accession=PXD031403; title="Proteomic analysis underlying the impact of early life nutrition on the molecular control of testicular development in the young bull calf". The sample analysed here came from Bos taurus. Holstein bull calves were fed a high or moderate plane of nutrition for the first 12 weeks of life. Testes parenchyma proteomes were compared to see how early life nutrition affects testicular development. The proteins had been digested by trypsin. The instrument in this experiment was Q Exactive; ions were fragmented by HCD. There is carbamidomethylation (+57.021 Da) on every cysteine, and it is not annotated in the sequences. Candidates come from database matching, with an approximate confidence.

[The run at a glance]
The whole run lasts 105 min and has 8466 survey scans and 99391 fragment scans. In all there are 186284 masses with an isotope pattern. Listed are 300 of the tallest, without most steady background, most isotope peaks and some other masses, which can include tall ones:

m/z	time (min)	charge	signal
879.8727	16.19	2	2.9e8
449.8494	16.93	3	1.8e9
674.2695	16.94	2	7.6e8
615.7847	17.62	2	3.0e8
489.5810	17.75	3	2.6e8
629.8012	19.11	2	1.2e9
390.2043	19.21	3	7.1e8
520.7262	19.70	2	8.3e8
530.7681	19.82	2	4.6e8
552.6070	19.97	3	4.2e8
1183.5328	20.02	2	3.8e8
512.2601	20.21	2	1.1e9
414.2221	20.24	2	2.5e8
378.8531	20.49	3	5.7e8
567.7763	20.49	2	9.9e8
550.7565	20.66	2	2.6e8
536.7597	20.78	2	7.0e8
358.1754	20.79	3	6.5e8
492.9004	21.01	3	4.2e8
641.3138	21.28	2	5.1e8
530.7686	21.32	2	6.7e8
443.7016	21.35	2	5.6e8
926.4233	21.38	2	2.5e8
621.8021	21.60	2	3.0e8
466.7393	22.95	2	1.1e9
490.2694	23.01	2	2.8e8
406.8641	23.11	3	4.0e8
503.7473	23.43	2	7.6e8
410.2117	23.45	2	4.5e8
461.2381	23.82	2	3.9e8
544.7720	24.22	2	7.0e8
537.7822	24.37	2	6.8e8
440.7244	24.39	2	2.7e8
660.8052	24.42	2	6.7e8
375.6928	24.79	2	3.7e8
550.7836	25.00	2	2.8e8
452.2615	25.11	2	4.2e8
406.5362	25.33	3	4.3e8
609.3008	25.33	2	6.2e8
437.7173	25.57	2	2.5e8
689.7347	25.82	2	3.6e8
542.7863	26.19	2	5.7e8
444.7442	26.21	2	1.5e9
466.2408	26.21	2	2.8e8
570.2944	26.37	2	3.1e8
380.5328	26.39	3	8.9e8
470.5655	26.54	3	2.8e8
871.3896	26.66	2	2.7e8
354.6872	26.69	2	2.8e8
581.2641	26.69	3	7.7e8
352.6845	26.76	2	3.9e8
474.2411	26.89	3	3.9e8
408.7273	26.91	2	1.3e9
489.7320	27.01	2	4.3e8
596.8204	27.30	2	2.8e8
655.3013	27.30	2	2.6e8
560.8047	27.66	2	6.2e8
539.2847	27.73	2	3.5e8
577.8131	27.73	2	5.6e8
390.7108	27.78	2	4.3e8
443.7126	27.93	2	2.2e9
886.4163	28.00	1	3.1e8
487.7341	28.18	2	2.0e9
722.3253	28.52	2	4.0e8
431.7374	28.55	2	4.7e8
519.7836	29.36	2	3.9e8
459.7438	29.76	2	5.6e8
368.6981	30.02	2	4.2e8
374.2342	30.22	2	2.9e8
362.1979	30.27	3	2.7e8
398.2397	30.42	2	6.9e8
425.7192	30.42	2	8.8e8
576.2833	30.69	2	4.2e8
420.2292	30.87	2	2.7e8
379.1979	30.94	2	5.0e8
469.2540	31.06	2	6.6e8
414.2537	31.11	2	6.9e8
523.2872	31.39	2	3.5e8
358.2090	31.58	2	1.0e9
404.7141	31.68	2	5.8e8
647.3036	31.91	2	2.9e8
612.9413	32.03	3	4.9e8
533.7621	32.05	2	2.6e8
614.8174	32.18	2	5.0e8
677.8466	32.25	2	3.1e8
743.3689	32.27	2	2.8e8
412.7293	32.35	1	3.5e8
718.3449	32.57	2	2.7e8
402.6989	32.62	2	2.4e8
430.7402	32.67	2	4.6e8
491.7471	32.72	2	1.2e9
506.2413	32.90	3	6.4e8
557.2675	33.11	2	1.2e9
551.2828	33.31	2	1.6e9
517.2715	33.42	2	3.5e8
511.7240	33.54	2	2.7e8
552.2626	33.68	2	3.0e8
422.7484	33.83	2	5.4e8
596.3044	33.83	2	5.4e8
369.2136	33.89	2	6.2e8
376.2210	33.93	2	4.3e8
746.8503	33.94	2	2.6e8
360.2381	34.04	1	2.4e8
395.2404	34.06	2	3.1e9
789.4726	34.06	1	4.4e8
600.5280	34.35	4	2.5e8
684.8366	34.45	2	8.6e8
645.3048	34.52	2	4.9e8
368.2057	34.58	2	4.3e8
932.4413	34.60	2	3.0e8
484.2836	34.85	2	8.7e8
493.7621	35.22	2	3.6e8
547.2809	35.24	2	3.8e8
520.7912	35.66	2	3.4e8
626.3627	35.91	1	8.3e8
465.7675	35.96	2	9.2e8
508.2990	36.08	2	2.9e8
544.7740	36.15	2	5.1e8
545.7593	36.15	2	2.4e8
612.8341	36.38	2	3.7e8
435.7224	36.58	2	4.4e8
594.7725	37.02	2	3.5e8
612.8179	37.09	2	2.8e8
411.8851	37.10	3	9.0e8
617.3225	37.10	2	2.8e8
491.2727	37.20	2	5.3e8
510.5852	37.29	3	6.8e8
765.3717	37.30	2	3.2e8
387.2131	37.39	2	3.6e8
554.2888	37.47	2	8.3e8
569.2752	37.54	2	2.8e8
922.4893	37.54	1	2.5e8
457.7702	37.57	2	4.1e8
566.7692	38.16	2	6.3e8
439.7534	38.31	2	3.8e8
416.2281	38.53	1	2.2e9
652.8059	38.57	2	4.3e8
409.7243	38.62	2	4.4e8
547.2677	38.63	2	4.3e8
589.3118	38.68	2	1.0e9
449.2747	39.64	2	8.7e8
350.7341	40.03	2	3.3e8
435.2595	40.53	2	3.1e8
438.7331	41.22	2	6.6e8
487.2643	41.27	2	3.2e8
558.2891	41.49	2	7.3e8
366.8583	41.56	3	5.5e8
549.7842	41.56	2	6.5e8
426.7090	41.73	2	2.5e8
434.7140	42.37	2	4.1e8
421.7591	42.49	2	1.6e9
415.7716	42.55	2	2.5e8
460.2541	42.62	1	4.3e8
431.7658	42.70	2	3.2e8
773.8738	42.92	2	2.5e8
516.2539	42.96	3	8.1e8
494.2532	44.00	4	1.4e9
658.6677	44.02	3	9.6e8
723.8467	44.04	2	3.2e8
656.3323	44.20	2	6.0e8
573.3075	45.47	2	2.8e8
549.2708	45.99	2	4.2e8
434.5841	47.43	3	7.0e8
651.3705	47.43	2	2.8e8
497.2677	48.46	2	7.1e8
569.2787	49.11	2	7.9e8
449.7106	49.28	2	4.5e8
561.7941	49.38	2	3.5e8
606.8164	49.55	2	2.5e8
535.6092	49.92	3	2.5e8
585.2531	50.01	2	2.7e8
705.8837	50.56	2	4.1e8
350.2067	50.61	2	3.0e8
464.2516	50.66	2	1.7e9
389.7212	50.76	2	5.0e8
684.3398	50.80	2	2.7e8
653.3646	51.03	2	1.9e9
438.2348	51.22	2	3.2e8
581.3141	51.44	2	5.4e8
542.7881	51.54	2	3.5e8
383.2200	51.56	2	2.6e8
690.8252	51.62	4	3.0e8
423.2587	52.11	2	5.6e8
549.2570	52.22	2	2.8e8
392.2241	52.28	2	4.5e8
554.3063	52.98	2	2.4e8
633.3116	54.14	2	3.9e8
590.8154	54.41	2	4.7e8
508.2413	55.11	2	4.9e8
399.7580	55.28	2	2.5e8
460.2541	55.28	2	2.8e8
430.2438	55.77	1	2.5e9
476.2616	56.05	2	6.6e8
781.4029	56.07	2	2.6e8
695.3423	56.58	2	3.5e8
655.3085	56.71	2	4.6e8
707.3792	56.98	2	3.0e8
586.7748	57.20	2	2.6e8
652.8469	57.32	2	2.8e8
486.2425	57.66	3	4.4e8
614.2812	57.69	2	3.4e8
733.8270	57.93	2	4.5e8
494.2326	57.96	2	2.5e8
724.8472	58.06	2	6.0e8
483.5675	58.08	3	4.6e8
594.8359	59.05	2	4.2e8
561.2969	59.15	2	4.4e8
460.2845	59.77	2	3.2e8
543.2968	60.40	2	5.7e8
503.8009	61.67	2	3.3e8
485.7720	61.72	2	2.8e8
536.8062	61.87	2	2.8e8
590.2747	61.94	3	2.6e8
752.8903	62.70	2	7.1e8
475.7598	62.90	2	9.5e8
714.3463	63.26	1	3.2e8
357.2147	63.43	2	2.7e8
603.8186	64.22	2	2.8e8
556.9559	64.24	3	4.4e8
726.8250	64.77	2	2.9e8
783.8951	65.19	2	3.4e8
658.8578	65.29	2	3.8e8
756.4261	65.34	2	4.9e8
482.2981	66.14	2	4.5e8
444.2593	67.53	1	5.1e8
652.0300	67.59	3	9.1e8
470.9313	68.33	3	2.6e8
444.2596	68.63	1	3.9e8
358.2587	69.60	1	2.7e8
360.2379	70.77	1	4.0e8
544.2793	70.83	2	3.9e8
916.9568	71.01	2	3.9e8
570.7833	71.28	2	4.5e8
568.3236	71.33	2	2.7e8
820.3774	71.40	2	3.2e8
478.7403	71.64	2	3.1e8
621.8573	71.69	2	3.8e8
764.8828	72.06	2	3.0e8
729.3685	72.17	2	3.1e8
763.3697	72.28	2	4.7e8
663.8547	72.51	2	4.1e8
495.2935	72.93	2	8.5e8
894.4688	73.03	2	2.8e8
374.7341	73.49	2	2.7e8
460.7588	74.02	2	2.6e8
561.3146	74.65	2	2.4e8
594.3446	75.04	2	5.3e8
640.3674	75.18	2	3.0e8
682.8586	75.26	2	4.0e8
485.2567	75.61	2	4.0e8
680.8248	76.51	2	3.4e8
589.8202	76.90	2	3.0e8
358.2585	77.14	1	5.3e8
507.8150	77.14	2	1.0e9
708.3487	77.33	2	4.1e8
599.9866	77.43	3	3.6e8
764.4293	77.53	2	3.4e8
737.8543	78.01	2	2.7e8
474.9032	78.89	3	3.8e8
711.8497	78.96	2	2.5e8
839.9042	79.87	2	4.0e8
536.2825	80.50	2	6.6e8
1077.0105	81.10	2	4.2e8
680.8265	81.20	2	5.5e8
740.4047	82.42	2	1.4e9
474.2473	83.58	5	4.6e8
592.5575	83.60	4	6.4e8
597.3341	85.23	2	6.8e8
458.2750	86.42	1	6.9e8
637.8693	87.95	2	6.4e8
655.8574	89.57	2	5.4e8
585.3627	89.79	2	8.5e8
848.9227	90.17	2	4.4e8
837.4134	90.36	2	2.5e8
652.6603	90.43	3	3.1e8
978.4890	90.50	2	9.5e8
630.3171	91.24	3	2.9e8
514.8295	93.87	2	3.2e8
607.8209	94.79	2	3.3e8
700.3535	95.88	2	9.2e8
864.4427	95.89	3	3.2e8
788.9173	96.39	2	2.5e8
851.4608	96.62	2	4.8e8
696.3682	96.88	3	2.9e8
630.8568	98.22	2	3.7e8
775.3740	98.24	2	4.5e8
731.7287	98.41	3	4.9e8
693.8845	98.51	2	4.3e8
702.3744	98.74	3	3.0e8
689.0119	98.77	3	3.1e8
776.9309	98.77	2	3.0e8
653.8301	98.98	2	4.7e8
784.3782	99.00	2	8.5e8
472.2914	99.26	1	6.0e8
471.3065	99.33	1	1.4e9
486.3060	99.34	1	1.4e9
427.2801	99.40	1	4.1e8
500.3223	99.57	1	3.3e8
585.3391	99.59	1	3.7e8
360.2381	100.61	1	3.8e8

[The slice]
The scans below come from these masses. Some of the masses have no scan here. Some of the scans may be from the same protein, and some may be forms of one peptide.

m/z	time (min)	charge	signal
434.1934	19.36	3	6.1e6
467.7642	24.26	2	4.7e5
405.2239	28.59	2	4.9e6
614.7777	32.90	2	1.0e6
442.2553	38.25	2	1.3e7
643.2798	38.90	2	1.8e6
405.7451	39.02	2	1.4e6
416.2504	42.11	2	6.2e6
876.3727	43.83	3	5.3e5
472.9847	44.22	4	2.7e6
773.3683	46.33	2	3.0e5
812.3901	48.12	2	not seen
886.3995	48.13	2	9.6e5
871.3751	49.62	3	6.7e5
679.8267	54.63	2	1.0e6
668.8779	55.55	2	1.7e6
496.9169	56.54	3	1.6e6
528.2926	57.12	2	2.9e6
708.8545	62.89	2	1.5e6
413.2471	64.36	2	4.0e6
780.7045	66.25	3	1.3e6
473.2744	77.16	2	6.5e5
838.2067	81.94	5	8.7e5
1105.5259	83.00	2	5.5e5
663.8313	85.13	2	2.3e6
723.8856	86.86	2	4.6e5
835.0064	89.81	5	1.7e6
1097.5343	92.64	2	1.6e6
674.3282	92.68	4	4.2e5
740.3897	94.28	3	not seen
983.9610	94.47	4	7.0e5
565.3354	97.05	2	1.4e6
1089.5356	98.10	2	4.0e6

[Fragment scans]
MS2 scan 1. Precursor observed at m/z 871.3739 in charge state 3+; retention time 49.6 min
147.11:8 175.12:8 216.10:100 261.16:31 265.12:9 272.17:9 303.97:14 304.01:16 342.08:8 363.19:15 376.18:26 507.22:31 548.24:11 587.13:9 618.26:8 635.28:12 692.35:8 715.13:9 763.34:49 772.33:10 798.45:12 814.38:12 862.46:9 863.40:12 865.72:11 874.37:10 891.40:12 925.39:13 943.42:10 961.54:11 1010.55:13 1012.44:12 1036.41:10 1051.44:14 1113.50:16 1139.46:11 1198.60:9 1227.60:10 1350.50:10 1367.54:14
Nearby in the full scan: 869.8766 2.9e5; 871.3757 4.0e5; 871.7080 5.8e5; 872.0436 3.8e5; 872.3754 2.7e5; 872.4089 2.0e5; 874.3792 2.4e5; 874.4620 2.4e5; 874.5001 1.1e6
Marked peaks:
ion	m/z
y(1) +K	147.11
y(2) +N	261.16
y(3) +D	376.18
y(4) +M	507.22
y(5) +Q	635.28
y(7) +GA	763.34
y(8) +Q	891.40
y(9) +C	1051.44
y(12) +DNS	1367.54
b(7)	814.38
b(8) +E	943.42
y(5)-NH3	618.26
y(8)-NH3	874.37
y(12)-NH3	1350.50
b(9)-H2O	1012.44
b(10)-H2O	1113.50
b(14)-NH3++	772.33
a(2)	265.12
What it could be:
- EYPHSSLESTLDNSCQGAQMDNK selected as M+1 (confident)
Source protein: Oxidation resistance protein 1 (NCOA7, F1MP72)

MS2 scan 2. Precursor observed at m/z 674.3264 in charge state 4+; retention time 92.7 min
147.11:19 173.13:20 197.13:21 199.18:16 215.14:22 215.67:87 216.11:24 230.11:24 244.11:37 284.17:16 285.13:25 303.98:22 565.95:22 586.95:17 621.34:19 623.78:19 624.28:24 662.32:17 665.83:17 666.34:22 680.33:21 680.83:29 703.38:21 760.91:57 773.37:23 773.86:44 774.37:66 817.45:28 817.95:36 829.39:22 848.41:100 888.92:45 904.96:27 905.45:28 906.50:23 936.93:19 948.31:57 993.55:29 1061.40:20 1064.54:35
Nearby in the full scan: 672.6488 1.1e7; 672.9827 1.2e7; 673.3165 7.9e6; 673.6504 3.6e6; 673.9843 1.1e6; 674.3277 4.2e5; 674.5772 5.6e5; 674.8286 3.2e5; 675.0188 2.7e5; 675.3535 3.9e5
Marked peaks:
ion	m/z
y(1) +K	147.11
y(2) +H	284.17
y(5) +THV	621.34
y(8) +TAI	906.50
y(9) +S	993.55
y(13)++	703.38
y(14)++ +D	760.91
y(15)++ +L	817.45
b(8)	948.31
b(9) +L	1061.40
y(15)++ isotope	817.95
What it could be:
- MHDYDGNN[Deamidated]LLDGLELSTAITHVHK (possible)
- MHDYDGN[Deamidated]NLLDGLELSTAITHVHK (unlikely)
Source protein: Multiple coagulation factor deficiency 2, ER cargo receptor complex subunit (MCFD2, A0A3Q1MFL2)

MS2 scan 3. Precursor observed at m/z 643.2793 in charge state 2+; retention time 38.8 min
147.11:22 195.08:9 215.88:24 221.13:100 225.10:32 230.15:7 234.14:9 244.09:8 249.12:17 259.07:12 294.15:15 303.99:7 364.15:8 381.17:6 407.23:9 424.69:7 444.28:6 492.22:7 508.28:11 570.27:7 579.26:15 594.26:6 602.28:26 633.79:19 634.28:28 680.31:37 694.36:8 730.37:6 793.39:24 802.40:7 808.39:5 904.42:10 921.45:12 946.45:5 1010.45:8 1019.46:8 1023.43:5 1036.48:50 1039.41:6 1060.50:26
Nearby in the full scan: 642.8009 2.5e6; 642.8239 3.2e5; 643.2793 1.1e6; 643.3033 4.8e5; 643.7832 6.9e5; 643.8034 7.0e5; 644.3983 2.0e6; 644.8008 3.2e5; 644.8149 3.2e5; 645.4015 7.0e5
Marked peaks:
ion	m/z
y(1) +K	147.11
y(2) +M[Oxidation]	294.15
y(3) +L	407.23
y(4) +T	508.28
y(5) +W	694.36
y(6) +N	808.39
y(8) +DS	1010.45
y(9)++ +M[Oxidation]	579.26
y(2)-CH4SO	230.15
y(4)-CH4SO	444.28
b(2)-NH3	259.07
parent-H2O++	634.28
What it could be:
- QM[Oxidation]DSNWTLM[Oxidation]K (confident)
Source protein: Xaa-Pro aminopeptidase 1 (XPNPEP1, Q1JPJ2)
Probable co-eluting peptide: TFDQLTSEESK (2+), giving y(2) 234.14, b(2) 249.12, b(3) 364.15, y(6) 680.31, y(7) 793.39, y(8) 921.45, y(9) 1036.48

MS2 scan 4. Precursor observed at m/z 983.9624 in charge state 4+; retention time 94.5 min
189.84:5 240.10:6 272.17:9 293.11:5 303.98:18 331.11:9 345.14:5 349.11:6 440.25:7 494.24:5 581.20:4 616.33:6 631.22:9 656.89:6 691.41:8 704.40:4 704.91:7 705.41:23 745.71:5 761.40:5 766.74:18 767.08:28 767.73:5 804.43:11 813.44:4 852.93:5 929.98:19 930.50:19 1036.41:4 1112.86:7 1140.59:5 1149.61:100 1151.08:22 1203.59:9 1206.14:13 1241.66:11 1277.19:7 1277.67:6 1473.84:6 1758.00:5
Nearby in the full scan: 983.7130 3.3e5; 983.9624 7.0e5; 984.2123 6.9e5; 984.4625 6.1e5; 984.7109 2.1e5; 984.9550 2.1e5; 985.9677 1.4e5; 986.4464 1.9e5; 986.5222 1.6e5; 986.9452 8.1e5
Marked peaks:
ion	m/z
y(5)	616.33
y(16)++	929.98
y(20)++	1149.61
y(20)+++	766.74
y(21)++ +L	1206.14
y(21)+++	804.43
y(22)++ +A	1241.66
y(23)++ +A	1277.19
b(3) +STC	349.11
y(20)-H2O++	1140.59
b(3)-H2O	331.11
b(5)-H2O	581.20
YE internal	293.11
PTLQ internal	440.25
y(20)+++ isotope	767.08
What it could be:
- STCSYYEDEDEAALPTLQPHSALLENMHIEQLAR selected as M+1 (possible)
Source protein: Oxidation resistance protein 1 (NCOA7, F1MP72), if the peptide is right

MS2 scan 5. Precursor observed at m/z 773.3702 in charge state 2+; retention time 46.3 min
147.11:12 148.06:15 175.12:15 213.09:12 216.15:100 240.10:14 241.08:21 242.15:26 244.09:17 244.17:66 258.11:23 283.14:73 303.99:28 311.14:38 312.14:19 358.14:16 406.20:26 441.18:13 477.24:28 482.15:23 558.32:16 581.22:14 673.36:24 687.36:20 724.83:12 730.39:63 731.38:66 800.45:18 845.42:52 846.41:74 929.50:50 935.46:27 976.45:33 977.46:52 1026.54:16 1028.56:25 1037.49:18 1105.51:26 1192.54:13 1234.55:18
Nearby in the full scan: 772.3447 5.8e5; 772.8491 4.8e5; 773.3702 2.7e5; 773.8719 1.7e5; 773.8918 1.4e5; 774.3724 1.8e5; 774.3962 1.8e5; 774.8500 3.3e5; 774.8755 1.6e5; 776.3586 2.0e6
Marked peaks:
ion	m/z
y(1) +K	147.11
y(2) +P	244.17
y(5) +SQV	558.32
y(6) +E	687.36
y(7) +L	800.45
y(8) +E	929.50
y(9) +V	1028.56
b(2)-H2O	241.08
What it could be:
- EEDGSVELESQVPK (confident)
Source protein: LOC615069 protein (LOC615069, A5PJU4)

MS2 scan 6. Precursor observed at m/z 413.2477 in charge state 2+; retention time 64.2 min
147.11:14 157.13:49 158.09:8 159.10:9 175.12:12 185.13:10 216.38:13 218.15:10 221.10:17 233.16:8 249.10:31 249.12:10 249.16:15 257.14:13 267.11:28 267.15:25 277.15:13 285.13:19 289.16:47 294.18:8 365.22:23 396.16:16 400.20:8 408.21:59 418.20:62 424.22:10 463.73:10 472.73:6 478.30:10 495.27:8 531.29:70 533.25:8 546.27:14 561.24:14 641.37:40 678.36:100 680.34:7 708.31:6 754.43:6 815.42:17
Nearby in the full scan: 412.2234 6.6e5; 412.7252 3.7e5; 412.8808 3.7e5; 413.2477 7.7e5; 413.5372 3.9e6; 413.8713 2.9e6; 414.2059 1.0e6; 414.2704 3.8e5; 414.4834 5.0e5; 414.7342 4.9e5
Marked peaks:
ion	m/z
y(1) +K	147.11
y(2) +A	218.15
y(3) +F	365.22
y(4) +I	478.30
y(5) +Y	641.37
b(2) +AI	185.13
a(2)	157.13
What it could be:
- AIYIFAK (confident)
Source protein: Glutathione S-transferase theta-1 (GSTT1, Q2NL00)

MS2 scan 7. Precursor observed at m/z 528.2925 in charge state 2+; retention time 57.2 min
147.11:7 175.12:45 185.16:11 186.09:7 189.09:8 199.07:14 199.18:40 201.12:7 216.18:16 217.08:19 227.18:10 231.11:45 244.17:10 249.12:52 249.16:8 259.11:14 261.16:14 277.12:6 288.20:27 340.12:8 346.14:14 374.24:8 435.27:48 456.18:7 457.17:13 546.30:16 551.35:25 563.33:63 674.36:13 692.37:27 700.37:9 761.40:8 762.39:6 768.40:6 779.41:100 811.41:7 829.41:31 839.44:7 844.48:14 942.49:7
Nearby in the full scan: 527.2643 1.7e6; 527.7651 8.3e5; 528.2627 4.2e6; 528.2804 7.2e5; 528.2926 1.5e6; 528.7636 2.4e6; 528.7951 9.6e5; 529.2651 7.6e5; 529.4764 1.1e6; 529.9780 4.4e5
Marked peaks:
ion	m/z
y(1) +K	147.11
y(2) +N	261.16
y(3) +L	374.24
y(5) +YY	700.37
y(6) +E	829.41
y(7) +I	942.49
b(2) +LI	227.18
y(6)-H2O	811.41
a(2)	199.18
What it could be:
- LIEYYLNK (confident)
Source protein: Oxidation resistance protein 1 (NCOA7, F1MP72)
Probable co-eluting peptide: EFSEQFIR (2+), giving y(1) 175.12, b(2) 277.12, y(2) 288.20, y(3) 435.27, y(4) 563.33, y(5) 692.37, y(6) 779.41

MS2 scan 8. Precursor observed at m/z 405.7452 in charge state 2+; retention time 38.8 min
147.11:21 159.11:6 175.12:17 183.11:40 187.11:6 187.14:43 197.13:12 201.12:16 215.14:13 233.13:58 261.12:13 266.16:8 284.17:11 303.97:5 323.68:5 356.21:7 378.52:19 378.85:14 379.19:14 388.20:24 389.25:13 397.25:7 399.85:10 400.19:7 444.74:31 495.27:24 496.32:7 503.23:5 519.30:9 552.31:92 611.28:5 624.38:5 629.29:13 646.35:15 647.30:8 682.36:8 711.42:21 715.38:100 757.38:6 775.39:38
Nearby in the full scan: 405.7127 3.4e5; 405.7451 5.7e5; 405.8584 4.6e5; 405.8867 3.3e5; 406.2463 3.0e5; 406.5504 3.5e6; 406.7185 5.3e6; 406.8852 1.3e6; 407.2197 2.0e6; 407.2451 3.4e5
Marked peaks:
ion	m/z
y(1) +K	147.11
y(2) +H	284.17
y(3) +L	397.25
y(5) +NL	624.38
y(6) +S	711.42
y(6)++	356.21
b(2) +VS	187.11
y(2)-H2O	266.16
a(2)	159.11
What it could be:
- VSNLLHK (likely)

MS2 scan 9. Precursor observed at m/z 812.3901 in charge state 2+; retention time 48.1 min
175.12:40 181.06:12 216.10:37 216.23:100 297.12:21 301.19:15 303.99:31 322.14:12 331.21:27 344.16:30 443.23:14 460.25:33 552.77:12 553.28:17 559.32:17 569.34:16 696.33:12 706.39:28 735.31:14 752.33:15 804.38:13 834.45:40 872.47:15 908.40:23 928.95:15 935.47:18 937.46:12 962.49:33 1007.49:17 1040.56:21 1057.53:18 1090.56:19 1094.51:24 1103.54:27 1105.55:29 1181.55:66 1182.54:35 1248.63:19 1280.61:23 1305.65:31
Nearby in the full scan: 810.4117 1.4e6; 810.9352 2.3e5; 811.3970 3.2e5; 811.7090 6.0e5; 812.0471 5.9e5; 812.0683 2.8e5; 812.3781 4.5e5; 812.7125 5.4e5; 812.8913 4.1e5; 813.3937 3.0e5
Marked peaks:
ion	m/z
y(1) +R	175.12
y(7)	908.40
y(8) +V	1007.49
y(9) +S	1094.51
y(10) +S	1181.55
y(11) +V	1280.61
b(2) +SQ	216.10
b(3) +Q	344.16
b(4) +V	443.23
y(12)-NH3++	696.33
What it could be:
- SQQVSSVNEEDFVR (probable)
Source protein: Interleukin 6 cytokine family signal transducer (IL6ST, E1BD36)

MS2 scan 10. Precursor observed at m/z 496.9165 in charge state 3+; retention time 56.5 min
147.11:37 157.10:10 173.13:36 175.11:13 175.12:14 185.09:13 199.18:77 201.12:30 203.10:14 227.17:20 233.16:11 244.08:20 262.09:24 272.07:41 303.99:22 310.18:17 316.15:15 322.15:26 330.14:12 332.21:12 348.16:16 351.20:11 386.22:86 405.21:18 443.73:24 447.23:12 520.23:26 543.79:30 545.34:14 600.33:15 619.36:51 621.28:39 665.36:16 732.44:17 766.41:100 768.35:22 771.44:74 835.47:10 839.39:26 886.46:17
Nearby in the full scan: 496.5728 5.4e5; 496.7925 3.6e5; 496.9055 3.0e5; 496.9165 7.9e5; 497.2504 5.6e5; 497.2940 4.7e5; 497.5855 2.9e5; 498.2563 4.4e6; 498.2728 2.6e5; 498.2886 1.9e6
Marked peaks:
ion	m/z
y(1) +K	147.11
y(4) +ELR	545.34
y(6) +PE	771.44
y(6)++	386.22
y(7) +D	886.46
y(7)++	443.73
y(9)++ +SL	543.79
y(10)++ +L	600.33
b(2)-H2O	272.07
a(2)	262.09
SLD internal	316.15
What it could be:
- ECLSLDPEELRK (confident)
Source protein: Oxidation resistance protein 1 (NCOA7, F1MP72)

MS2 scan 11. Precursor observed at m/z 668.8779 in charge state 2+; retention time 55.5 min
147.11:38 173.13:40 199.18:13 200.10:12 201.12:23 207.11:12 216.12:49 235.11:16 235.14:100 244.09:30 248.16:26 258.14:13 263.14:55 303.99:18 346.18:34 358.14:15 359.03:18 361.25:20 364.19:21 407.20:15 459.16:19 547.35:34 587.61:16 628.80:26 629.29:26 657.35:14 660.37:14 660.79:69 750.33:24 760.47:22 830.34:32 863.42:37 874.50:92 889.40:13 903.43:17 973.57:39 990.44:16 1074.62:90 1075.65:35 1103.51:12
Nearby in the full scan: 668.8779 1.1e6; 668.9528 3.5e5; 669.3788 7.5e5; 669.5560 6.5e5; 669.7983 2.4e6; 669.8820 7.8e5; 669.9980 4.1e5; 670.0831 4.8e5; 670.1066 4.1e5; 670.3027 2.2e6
Marked peaks:
ion	m/z
y(1) +K	147.11
y(2) +T	248.16
y(3) +I	361.25
y(5) +SV	547.35
y(7) +NV	760.47
y(8) +N	874.50
y(9) +V	973.57
y(10) +T	1074.62
b(2) +VY	263.14
b(3) +T	364.19
b(3)-H2O	346.18
a(2)	235.14
parent-NH3++	660.37
TV-CO internal	173.13
TV internal	201.12
What it could be:
- VYTVNNVSVITK (confident)
Source protein: Ankyrin repeat domain 13A (ANKRD13A, F1N545)

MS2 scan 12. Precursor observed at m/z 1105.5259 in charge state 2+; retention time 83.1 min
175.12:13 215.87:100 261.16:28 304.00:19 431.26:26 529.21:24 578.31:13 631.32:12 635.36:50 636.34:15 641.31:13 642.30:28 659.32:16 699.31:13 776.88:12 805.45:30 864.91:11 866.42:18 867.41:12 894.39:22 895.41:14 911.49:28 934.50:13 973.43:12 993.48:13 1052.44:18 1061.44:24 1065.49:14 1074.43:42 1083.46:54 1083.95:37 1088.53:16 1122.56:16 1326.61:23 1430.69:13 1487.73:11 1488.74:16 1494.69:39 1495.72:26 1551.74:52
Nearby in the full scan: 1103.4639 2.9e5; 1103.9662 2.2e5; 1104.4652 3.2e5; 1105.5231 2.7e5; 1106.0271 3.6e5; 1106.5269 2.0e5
Marked peaks:
ion	m/z
y(2) +NK	261.16
y(4) +GI	431.26
y(6) +GF	635.36
y(8) +GI	805.45
y(9) +E	934.50
y(11) +GM	1122.56
y(13) +GM[Oxidation]	1326.61
y(15) +PA	1494.69
y(16) +G	1551.74
b(7)	659.32
y(16)-CH4SO	1487.73
b(6)-NH3	529.21
b(7)-H2O	641.31
b(7)-NH3	642.30
b(8)-NH3	699.31
b(10)-H2O	866.42
b(10)-NH3	867.41
a(7)	631.32
What it could be:
- GIGM[Oxidation]GNLGPAGM[Oxidation]GMEGIGFGINK (probable)
Source protein: Heterogeneous nuclear ribonucleoprotein M (HNRNPM, A0A3Q1MJD5)

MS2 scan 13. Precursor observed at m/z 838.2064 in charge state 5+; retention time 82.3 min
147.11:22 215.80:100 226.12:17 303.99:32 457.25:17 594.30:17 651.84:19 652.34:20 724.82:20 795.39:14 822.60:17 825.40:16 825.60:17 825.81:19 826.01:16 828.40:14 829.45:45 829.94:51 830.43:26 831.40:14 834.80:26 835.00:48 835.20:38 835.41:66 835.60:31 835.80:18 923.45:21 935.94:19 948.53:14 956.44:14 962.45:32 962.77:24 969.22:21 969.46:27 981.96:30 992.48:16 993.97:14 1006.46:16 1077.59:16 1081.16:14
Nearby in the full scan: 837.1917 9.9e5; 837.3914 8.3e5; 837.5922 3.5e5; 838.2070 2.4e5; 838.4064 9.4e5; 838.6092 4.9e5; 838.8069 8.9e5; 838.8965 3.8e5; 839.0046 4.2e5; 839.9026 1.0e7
Marked peaks:
ion	m/z
y(1) +K	147.11
y(3) +YF	457.25
y(4) +H	594.30
y(7) +LQL	948.53
y(8) +E	1077.59
y(10)++ +PQ	651.84
y(16)++	981.96
y(21)+++	825.40
b(25)+++	962.45
parent-NH3^5	834.80
y(10)++ isotope	652.34
parent-NH3^5 isotope	835.00
parent-NH3^5 2nd isotope	835.20
What it could be:
- NTVHDQEHIMEHLEGVINKPEAEM[Oxidation]SPQELQLHYFK (possible)
- NTVHDQEHIM[Oxidation]EHLEGVINKPEAEMSPQELQLHYFK (unlikely)
Source protein: Multiple coagulation factor deficiency 2, ER cargo receptor complex subunit (MCFD2, A0A3Q1MFL2), if the peptide is right

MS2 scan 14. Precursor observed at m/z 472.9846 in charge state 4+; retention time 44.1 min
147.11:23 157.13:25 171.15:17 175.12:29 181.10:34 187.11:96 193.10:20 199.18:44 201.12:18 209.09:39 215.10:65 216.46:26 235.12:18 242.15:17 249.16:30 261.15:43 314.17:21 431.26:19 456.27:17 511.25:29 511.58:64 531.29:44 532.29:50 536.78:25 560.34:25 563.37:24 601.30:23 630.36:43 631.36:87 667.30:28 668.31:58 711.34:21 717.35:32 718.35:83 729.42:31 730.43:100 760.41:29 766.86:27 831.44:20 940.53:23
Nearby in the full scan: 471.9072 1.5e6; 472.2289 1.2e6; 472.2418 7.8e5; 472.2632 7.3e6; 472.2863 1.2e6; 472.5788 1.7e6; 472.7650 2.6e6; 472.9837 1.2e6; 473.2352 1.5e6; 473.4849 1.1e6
Marked peaks:
ion	m/z
y(1) +K	147.11
y(4) +FLR	563.37
y(8)++	536.78
y(9)++ +E	601.30
y(11)++ +GY	711.34
y(12)-NH3++	766.86
b(2)-H2O	209.09
What it could be:
- EPIQGYEHNEEFLRK (probable)
Source protein: Multifunctional methyltransferase subunit TRM112-like protein (TRMT112, Q2KIA2)

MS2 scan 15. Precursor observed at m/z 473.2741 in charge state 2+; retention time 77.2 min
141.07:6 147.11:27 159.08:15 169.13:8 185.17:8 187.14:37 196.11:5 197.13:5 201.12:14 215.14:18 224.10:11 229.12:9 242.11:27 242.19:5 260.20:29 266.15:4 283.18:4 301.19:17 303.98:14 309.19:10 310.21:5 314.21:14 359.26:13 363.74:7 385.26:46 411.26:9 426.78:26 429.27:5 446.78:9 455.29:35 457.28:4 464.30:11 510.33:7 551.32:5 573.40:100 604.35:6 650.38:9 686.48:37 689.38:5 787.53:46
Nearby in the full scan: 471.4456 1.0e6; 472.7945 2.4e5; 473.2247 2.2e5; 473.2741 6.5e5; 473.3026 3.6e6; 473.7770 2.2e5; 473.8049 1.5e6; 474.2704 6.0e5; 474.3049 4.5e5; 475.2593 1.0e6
Marked peaks:
ion	m/z
y(1) +K	147.11
y(3) +PG	301.19
y(5) +GV	457.28
y(6) +F	604.35
b(2) +DL	229.12
y(3)-H2O	283.18
a(2)	201.12
a(3)	314.21
What it could be:
- DLLFGVPGK (probable)
Source protein: Sterol regulatory element-binding protein cleavage-activating protein (SCAP, A6QM06)
Probable co-eluting peptide: GTTITLVLK (2+), giving b(2) 159.08, y(2) 260.20, y(3) 359.26, y(5) 573.40, y(6) 686.48, y(7) 787.53

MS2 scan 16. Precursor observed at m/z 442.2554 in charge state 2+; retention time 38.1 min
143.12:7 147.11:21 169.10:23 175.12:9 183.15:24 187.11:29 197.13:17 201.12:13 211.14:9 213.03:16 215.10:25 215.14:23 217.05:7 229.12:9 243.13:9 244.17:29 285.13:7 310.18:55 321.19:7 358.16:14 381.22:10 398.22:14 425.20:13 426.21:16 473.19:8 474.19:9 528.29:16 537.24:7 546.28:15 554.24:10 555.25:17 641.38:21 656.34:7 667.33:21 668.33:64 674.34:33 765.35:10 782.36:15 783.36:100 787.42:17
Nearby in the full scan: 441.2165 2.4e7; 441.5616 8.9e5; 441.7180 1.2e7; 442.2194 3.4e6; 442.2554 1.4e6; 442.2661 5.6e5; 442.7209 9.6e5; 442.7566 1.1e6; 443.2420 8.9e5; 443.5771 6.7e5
Marked peaks:
ion	m/z
y(1) +K	147.11
y(2) +P	244.17
y(3) +H	381.22
y(4) +F	528.29
y(5) +L	641.38
y(5)++	321.19
b(2) +EI	243.13
a(2)	215.14
What it could be:
- EILFHPK (confident)
Source protein: Complement factor B (CFB, P81187)
Probable co-eluting peptide: VDLEDYK (2+), giving b(2) 215.10, y(2) 310.18, y(3) 425.20, y(4) 554.24, y(5) 667.33, y(6) 782.36

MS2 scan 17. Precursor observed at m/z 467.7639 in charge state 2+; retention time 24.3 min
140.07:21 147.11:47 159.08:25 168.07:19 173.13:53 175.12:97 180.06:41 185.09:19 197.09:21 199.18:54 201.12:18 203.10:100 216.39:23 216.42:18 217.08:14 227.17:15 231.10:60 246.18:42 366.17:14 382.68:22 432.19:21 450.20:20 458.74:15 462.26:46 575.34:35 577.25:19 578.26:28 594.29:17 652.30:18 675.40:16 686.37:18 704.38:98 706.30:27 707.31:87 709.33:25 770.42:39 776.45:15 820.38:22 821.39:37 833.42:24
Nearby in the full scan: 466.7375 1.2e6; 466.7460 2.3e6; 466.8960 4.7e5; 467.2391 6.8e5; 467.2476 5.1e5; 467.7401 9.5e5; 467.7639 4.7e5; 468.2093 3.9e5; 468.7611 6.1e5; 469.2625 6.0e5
Marked peaks:
ion	m/z
y(1) +K	147.11
y(7)	675.40
y(8) +T	776.45
b(2) +SA	159.08
What it could be:
- SATGAVISTK (likely)
Source protein: Structural maintenance of chromosomes 6 (SMC6, A0ABI0P0S7), if the peptide is right
Probable co-eluting peptide: TEEISEVK (2+), giving b(2) 231.10, y(2) 246.18, y(4) 462.26, y(5) 575.34, y(6) 704.38, y(7) 833.42

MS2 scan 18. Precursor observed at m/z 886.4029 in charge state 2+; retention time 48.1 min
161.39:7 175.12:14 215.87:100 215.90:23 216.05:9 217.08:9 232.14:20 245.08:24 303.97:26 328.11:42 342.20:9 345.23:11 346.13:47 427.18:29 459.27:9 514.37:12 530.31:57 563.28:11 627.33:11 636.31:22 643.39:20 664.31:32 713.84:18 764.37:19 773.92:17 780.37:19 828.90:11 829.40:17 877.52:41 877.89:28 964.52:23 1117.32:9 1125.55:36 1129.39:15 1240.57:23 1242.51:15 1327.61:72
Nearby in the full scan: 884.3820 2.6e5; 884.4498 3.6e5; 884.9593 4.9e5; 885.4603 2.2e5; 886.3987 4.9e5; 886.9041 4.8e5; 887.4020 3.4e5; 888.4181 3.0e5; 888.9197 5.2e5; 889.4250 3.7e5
Marked peaks: nothing assigned
What it could be: no peptide assigned

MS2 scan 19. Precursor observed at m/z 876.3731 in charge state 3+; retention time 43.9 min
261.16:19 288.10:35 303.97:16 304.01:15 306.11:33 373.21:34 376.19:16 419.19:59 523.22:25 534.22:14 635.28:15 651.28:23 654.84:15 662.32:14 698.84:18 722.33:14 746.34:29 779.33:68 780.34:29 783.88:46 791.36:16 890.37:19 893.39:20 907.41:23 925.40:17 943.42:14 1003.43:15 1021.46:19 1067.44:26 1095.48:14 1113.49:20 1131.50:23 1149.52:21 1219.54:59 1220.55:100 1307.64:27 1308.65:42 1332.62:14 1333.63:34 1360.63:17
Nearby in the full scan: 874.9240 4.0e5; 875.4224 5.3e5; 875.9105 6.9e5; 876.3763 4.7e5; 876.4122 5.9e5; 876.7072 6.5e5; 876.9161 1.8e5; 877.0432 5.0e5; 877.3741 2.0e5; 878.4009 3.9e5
Marked peaks:
ion	m/z
y(2) +NK	261.16
y(3) +D	376.19
y(4) +M[Oxidation]	523.22
y(5) +Q	651.28
y(6) +A	722.33
y(7) +G	779.33
y(8) +Q	907.41
y(9) +C	1067.44
y(9)++	534.22
b(8)	943.42
b(10) +ST	1131.50
y(8)-NH3	890.37
y(9)-CH4SO	1003.43
b(8)-H2O	925.40
b(10)-H2O	1113.49
What it could be:
- EYPHSSLESTLDNSCQGAQM[Oxidation]DNK (probable)
Source protein: Oxidation resistance protein 1 (NCOA7, F1MP72)

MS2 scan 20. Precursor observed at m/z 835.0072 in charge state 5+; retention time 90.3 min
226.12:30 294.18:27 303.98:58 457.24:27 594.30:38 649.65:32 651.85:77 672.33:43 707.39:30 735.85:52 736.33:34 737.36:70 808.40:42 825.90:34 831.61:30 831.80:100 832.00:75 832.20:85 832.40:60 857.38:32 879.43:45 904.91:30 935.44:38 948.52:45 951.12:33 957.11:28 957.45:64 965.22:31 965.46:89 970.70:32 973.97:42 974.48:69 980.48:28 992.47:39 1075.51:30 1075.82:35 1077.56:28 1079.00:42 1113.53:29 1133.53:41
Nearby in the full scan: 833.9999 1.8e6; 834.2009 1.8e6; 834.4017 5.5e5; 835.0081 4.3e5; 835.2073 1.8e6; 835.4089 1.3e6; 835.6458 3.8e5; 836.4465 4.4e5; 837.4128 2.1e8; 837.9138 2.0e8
Marked peaks:
ion	m/z
y(2) +FK	294.18
y(3) +Y	457.24
y(4) +H	594.30
y(5) +L	707.39
y(7) +LQ	948.52
y(8) +E	1077.56
y(10)++ +PQ	651.85
y(16)++	973.97
y(16)+++	649.65
b(12)++	736.33
b(14)++ +LE	857.38
b(16)++ +GV	935.44
b(25)+++	957.11
y(16)-NH3++	965.46
parent-NH3^5	831.61
b(25)+++ isotope	957.45
y(16)++ isotope	974.48
What it could be:
- NTVHDQEHIMEHLEGVINKPEAEMSPQELQLHYFK (probable)
Source protein: Multiple coagulation factor deficiency 2, ER cargo receptor complex subunit (MCFD2, A0A3Q1MFL2)

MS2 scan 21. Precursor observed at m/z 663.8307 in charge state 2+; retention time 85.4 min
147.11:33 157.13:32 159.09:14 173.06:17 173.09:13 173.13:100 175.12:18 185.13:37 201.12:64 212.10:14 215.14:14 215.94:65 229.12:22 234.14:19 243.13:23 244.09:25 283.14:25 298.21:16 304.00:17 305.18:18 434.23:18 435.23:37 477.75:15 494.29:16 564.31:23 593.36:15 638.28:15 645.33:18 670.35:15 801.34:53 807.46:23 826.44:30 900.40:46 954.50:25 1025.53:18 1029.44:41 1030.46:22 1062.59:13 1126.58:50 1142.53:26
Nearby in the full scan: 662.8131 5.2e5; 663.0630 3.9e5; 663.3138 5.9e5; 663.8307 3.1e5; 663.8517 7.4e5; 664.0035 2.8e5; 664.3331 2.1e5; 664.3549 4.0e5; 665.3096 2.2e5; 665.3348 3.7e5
Marked peaks:
ion	m/z
y(1) +R	175.12
y(5)	638.28
y(6) +Y	801.34
y(7) +V	900.40
y(8) +E	1029.44
y(9) +L	1142.53
b(2) +AL	185.13
b(3) +L	298.21
a(2)	157.13
What it could be:
- ALLEVYNMMSR (confident)
Source protein: Complement factor B (CFB, P81187)
Probable co-eluting peptide: TVTAM[Oxidation]DVVYALK (2+), giving y(1) 147.11, b(2) 201.12, y(4) 494.29, y(5) 593.36, y(7) 807.46, y(8) 954.50, y(9) 1025.53, y(10) 1126.58

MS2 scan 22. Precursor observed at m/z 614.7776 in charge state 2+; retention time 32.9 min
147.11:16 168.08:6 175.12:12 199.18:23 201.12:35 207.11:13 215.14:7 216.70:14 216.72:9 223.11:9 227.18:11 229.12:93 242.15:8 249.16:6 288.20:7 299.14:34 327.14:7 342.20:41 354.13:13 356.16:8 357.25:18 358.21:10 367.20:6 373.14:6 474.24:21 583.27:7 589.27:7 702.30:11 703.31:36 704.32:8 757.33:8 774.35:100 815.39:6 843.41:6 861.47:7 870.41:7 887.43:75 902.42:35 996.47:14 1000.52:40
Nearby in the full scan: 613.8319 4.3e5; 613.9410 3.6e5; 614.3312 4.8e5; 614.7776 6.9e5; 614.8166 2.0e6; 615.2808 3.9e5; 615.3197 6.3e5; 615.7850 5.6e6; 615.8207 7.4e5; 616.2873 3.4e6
Marked peaks:
ion	m/z
y(1) +K	147.11
y(3) +PN	358.21
y(6) +DDN	702.30
y(7) +I	815.39
y(8) +S	902.42
b(2) +YY	327.14
a(2)	299.14
What it could be:
- YYSIDDNPNK (probable)
Source protein: Oxidation resistance protein 1 (NCOA7, F1MP72)
Probable co-eluting peptide: VEIIANDQGNR (2+), giving y(1) 175.12, b(2) 229.12, b(3) 342.20, y(4) 474.24, y(5) 589.27, y(6) 703.31, y(7) 774.35, y(8) 887.43, y(9) 1000.52

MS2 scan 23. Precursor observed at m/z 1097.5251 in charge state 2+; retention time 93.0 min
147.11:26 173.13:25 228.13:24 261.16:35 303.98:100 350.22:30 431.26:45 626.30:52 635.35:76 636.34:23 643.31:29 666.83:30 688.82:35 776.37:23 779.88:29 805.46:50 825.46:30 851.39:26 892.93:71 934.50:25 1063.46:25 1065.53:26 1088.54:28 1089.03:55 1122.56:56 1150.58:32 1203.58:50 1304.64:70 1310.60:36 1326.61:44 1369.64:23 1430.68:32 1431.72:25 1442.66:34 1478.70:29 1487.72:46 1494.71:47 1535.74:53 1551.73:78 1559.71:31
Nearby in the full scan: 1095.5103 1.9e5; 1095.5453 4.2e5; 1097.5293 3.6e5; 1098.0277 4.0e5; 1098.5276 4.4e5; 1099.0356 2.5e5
Compared with scan 12, this peptide measures about 16.00 Da lighter. The peaks in common include scan 12's y(4), y(6), y(8), y(9), y(11), y(13), y(15) and y(16).
Marked peaks:
ion	m/z
y(1) +K	147.11
y(2) +N	261.16
y(4) +GI	431.26
y(6) +GF	635.35
y(8) +GI	805.46
y(9) +E	934.50
y(10) +M	1065.53
y(11) +G	1122.56
y(13) +GM[Oxidation]	1326.61
y(15) +PA	1494.71
y(16) +G	1551.73
y(16)++	776.37
b(3) +GIG	228.13
b(17)	1559.71
b(7)-NH3	626.30
parent-NH3++	1089.03
What it could be:
- GIGMGNLGPAGM[Oxidation]GMEGIGFGINK (confident)
Source protein: Heterogeneous nuclear ribonucleoprotein M (HNRNPM, A0A3Q1MJD5)

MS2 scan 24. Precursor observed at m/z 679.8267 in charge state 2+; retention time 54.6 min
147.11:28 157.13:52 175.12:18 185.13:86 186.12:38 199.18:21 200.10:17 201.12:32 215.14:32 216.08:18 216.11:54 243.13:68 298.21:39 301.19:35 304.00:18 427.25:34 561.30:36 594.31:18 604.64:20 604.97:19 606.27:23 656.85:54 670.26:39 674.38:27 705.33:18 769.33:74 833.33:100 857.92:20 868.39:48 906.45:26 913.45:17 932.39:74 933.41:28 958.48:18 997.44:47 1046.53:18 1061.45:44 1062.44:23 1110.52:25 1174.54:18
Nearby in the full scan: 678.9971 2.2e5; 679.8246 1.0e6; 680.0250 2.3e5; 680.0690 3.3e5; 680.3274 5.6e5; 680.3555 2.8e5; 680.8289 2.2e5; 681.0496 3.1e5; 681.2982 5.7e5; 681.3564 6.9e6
Compared with scan 21, the neutral mass is about 31.99 Da heavier. Recurring here: that scan's b(2), b(3) and y(1). Moved by the same mass: that scan's y(5) to 670.26, y(6) to 833.33, y(7) to 932.39, y(8) to 1061.45.
Marked peaks:
ion	m/z
y(1) +R	175.12
y(5)	670.26
y(6) +Y	833.33
y(7) +V	932.39
y(8) +E	1061.45
b(2) +AL	185.13
b(3) +L	298.21
b(4) +E	427.25
y(5)-CH4SO	606.27
y(6)-CH4SO	769.33
y(7)-CH4SO	868.39
y(8)-CH4SO	997.44
y(9)-CH4SO	1110.52
a(2)	157.13
What it could be:
- ALLEVYNM[Oxidation]M[Oxidation]SR (confident)
Source protein: Complement factor B (CFB, P81187)

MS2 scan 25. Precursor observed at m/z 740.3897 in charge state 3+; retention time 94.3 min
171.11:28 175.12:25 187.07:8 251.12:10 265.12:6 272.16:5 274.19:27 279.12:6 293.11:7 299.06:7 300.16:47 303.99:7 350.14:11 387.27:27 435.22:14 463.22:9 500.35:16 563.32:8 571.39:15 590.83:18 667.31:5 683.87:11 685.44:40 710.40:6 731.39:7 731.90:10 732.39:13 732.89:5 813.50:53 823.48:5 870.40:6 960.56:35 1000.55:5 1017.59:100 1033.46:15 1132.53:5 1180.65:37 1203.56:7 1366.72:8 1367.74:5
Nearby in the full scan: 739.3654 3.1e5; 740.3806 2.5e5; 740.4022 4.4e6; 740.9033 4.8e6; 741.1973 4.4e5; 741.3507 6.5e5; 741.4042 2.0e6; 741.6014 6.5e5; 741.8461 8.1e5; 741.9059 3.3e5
Marked peaks:
ion	m/z
y(1) +R	175.12
y(6)	710.40
y(7) +I	823.48
y(12)++	683.87
b(2) +AV	171.11
y(13)-H2O++	731.90
y(13)-NH3++	732.39
What it could be:
- AVYYNKNPGFEIIHGLLDR (likely)
Source protein: Phenylalanine--tRNA ligase beta subunit (FARSB, A0AAF6DLW2), if the peptide is right

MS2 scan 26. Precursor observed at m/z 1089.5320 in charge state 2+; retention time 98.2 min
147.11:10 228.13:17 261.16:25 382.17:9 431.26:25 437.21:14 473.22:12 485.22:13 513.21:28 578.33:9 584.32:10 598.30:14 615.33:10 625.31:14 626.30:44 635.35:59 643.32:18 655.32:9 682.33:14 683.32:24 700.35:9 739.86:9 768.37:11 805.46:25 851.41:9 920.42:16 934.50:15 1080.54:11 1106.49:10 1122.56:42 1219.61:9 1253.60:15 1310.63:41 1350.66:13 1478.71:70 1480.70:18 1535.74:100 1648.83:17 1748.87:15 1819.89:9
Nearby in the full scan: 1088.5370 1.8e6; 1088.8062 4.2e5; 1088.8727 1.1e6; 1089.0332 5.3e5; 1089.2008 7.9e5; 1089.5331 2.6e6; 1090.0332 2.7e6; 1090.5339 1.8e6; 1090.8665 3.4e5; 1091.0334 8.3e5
Compared with scan 23, the neutral mass is about 15.99 Da lighter. Shared peaks include scan 23's b(3), y(1), y(2), y(4), y(6), y(8), y(9) and y(11). Moved by the same mass, divided by the ion's charge: that scan's y(13) to 1310.63, y(15) to 1478.71, y(16) to 1535.74, y(16)++ to 768.37.
Marked peaks:
ion	m/z
y(1) +K	147.11
y(2) +N	261.16
y(4) +GI	431.26
y(5) +F	578.33
y(6) +G	635.35
y(8) +GI	805.46
y(9) +E	934.50
y(11) +GM	1122.56
y(12) +M	1253.60
y(13) +G	1310.63
y(15) +PA	1478.71
y(15)++	739.86
y(16) +G	1535.74
y(16)++	768.37
y(17) +L	1648.83
y(19) +GN	1819.89
b(3) +GIG	228.13
b(7)	643.32
b(8) +G	700.35
b(6)-NH3	513.21
b(7)-H2O	625.31
b(7)-NH3	626.30
b(8)-H2O	682.33
b(8)-NH3	683.32
b(10)-NH3	851.41
a(7)	615.33
parent-H2O++	1080.54
What it could be:
- GIGMGNLGPAGMGMEGIGFGINK (confident)
Source protein: Heterogeneous nuclear ribonucleoprotein M (HNRNPM, A0A3Q1MJD5)

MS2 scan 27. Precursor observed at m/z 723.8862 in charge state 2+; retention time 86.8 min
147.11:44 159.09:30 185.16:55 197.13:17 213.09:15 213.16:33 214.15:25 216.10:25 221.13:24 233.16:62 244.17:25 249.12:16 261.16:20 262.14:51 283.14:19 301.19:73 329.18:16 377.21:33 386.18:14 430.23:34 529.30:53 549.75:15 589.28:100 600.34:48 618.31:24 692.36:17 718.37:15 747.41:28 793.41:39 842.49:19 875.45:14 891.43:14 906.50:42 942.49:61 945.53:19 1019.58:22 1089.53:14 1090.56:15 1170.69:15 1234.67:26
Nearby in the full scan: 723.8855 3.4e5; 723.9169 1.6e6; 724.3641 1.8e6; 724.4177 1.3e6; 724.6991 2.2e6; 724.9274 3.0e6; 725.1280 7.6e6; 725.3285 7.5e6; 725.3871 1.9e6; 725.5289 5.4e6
Marked peaks:
ion	m/z
y(1) +K	147.11
y(2) +D	262.14
y(6)	718.37
b(8)	942.49
What it could be:
- EKCVVLVNDKDK (unlikely)
- M[Oxidation]PTSRSRWRPR selected as M+1 (unlikely)
Source protein: C-type lectin domain family 4 member D (CLEC4D, F1N4H1), if the peptide is right

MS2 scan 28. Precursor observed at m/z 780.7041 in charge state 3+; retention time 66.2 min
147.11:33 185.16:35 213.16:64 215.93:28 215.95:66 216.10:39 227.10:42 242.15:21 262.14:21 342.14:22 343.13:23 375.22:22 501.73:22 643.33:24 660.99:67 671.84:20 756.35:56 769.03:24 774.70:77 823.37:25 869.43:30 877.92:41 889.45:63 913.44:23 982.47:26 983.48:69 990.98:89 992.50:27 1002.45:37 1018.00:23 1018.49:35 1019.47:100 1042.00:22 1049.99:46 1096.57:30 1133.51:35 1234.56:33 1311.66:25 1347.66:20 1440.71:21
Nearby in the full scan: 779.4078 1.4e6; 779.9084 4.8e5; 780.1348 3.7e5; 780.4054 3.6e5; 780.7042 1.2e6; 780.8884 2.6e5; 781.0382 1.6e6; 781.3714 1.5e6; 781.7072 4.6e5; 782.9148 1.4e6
Marked peaks:
ion	m/z
y(1) +K	147.11
y(2) +D	262.14
y(3) +L	375.22
y(6) +HED	756.35
y(7) +I	869.43
y(8) +N	983.48
y(9) +L	1096.57
y(11) +NT	1311.66
y(12) +E	1440.71
y(15)++ +SQV	877.92
y(17)++ +PE	990.98
b(2) +QS	216.10
y(17)-NH3++	982.47
b(4)-H2O	342.14
b(4)-NH3	343.13
parent-H2O+++	774.70
PE internal	227.10
What it could be:
- QSGSPESQVENTLNIHEDLDK (confident)
Source protein: Oxidation resistance protein 1 (NCOA7, F1MP72)

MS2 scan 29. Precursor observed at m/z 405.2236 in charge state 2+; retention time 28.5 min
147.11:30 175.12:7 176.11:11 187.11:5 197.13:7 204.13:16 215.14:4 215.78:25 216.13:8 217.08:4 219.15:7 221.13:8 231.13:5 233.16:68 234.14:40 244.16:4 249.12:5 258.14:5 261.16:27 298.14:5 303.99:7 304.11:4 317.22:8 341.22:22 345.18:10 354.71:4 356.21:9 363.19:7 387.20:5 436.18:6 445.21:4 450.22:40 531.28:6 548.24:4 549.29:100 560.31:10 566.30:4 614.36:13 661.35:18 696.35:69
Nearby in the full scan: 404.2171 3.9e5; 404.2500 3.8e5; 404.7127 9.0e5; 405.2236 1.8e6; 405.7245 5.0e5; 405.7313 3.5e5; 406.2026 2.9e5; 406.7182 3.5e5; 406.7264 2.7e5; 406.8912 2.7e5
Marked peaks:
ion	m/z
y(1) +K	147.11
y(2) +S	234.14
y(3) +E	363.19
y(4) +S	450.22
y(5) +V	549.29
y(6) +F	696.35
b(2) +LF	261.16
y(2)-H2O	216.13
y(3)-H2O	345.18
y(5)-H2O	531.28
a(2)	233.16
VS internal	187.11
SE internal	217.08
SES internal	304.11
What it could be:
- LFVSESK (likely)
- IFVSESK (unlikely)
Source protein: Complement factor B (CFB, P81187)

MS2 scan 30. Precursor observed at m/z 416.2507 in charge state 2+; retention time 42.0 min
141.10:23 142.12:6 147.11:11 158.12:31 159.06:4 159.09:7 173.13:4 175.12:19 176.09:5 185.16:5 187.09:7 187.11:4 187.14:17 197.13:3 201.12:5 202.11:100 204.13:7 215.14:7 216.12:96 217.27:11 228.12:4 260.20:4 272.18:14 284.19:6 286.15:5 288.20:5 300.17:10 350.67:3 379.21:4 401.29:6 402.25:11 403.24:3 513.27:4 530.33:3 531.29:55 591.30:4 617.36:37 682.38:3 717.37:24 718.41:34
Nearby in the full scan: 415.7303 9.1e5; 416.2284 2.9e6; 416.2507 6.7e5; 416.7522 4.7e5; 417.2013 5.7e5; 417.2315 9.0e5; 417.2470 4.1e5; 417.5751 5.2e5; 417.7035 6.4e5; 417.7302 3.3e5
Marked peaks:
ion	m/z
y(1) +R	175.12
y(2) +L	288.20
y(3) +L	401.29
y(4) +E	530.33
y(5) +S	617.36
y(6) +T	718.41
b(2) +IT	215.14
b(2)-H2O	197.13
a(2)	187.14
What it could be:
- ITSELLR (confident)
Source protein: Xaa-Pro aminopeptidase 1 (XPNPEP1, Q1JPJ2)

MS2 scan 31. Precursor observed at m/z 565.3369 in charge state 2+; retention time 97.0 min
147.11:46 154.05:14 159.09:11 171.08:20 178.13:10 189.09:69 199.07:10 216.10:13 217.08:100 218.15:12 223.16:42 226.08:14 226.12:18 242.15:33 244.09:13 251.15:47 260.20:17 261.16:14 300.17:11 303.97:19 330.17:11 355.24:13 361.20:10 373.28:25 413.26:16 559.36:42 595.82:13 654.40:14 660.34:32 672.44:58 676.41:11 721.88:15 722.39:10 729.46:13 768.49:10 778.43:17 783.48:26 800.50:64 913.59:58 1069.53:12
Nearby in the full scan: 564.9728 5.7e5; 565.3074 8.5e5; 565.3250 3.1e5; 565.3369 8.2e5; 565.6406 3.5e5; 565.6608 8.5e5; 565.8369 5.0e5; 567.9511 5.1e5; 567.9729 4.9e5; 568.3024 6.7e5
Marked peaks:
ion	m/z
y(1) +K	147.11
y(2) +L	260.20
y(3) +L	373.28
y(4) +W	559.36
y(5) +L	672.44
y(6) +Q	800.50
y(7) +I	913.59
b(2) +SE	217.08
b(3) +I	330.17
y(6)-NH3	783.48
b(2)-H2O	199.07
a(2)	189.09
IQ internal	242.15
LW internal	300.17
IQL internal	355.24
LWL internal	413.26
imm W	159.09
What it could be:
- SEIQLWLLK (confident)
Source protein: Oxidation resistance protein 1 (NCOA7, F1MP72)

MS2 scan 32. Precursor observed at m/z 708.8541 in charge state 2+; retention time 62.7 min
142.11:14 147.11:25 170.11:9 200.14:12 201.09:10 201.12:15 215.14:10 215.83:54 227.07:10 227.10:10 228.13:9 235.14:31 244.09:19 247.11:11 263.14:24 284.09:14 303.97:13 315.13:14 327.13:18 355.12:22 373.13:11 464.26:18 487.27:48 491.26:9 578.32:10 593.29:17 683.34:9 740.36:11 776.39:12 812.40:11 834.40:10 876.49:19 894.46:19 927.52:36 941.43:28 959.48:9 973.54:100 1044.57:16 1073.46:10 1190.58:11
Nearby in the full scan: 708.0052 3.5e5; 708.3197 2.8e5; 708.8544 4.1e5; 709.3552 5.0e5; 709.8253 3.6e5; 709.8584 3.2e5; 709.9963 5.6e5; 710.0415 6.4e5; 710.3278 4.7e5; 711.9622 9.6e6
Marked peaks:
ion	m/z
y(1) +K	147.11
y(8)	876.49
y(9) +P	973.54
y(9)++	487.27
y(10) +A	1044.57
b(4)	373.13
b(2)-H2O	227.07
b(3)-H2O	284.09
b(4)-H2O	355.12
DGA internal	244.09
DGAA internal	315.13
What it could be:
- EDGAAPPDASVFIK (probable)
Source protein: Tetratricopeptide repeat domain 33 (TTC33, A0ABI0P5Q1)

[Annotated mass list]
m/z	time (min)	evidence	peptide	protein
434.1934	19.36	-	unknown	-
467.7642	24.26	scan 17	SATGAVISTK (uncertain)	SMC6, if the peptide is right
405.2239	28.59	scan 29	LFVSESK (I or L uncertain)	CFB
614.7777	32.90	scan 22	YYSIDDNPNK	NCOA7
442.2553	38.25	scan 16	EILFHPK	CFB
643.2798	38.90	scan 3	QM[Oxidation]DSNWTLM[Oxidation]K	XPNPEP1
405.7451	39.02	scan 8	VSNLLHK (uncertain)	-
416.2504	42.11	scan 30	ITSELLR	XPNPEP1
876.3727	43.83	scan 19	EYPHSSLESTLDNSCQGAQM[Oxidation]DNK	NCOA7
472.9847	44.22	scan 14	EPIQGYEHNEEFLRK	TRMT112
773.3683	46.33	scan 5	EEDGSVELESQVPK	LOC615069 protein (A5PJU4)
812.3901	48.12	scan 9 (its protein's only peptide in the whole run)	SQQVSSVNEEDFVR	IL6ST (rests on one peptide)
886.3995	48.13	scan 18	unknown	-
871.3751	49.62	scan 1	EYPHSSLESTLDNSCQGAQMDNK selected as M+1	NCOA7
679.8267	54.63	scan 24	ALLEVYNM[Oxidation]M[Oxidation]SR	CFB
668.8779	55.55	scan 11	VYTVNNVSVITK	ANKRD13A
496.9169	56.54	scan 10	ECLSLDPEELRK	NCOA7
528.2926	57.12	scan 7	LIEYYLNK	NCOA7
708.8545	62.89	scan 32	EDGAAPPDASVFIK	TTC33
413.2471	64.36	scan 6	AIYIFAK	GSTT1
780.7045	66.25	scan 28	QSGSPESQVENTLNIHEDLDK	NCOA7
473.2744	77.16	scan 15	DLLFGVPGK	SCAP
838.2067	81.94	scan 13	NTVHDQEHIMEHLEGVINKPEAEM[Oxidation]SPQELQLHYFK (uncertain)	MCFD2, if the peptide is right
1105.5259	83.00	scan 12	GIGM[Oxidation]GNLGPAGM[Oxidation]GMEGIGFGINK	HNRNPM
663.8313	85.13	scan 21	ALLEVYNMMSR	CFB
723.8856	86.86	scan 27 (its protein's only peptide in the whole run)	EKCVVLVNDKDK (only a guess)	CLEC4D, if the peptide is right (rests on one peptide)
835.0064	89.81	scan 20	NTVHDQEHIMEHLEGVINKPEAEMSPQELQLHYFK	MCFD2
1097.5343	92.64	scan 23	GIGMGNLGPAGM[Oxidation]GMEGIGFGINK	HNRNPM
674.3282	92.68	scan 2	MHDYDGNN[Deamidated]LLDGLELSTAITHVHK (site uncertain)	MCFD2
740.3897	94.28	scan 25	AVYYNKNPGFEIIHGLLDR (uncertain)	FARSB, if the peptide is right
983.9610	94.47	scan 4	STCSYYEDEDEAALPTLQPHSALLENMHIEQLAR selected as M+1 (uncertain)	NCOA7, if the peptide is right
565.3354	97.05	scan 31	SEIQLWLLK	NCOA7
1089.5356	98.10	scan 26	GIGMGNLGPAGMGMEGIGFGINK	HNRNPM

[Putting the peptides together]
- Scans 1, 7, 10, 19, 22, 28 and 31: 6 peptides of Oxidation resistance protein 1 (NCOA7, F1MP72). These scans cover residues 87-96, 437-448, 496-516, 519-526 and 601-632 of its 939 residues. Scan 4 may belong here too.
- Scans 2 and 20: 2 peptides of Multiple coagulation factor deficiency 2, ER cargo receptor complex subunit (MCFD2, A0A3Q1MFL2). These scans cover residues 210-268 of its 311 residues. Scan 13 may belong here too.
- Scans 3 and 30: 2 peptides of Xaa-Pro aminopeptidase 1 (XPNPEP1, Q1JPJ2). These scans cover residues 5-11 and 85-94 of its 623 residues.
- Scans 16, 21, 24 and 29: 3 peptides of Complement factor B (CFB, P81187). These scans cover residues 358-368, 552-558 and 631-637 of its 761 residues.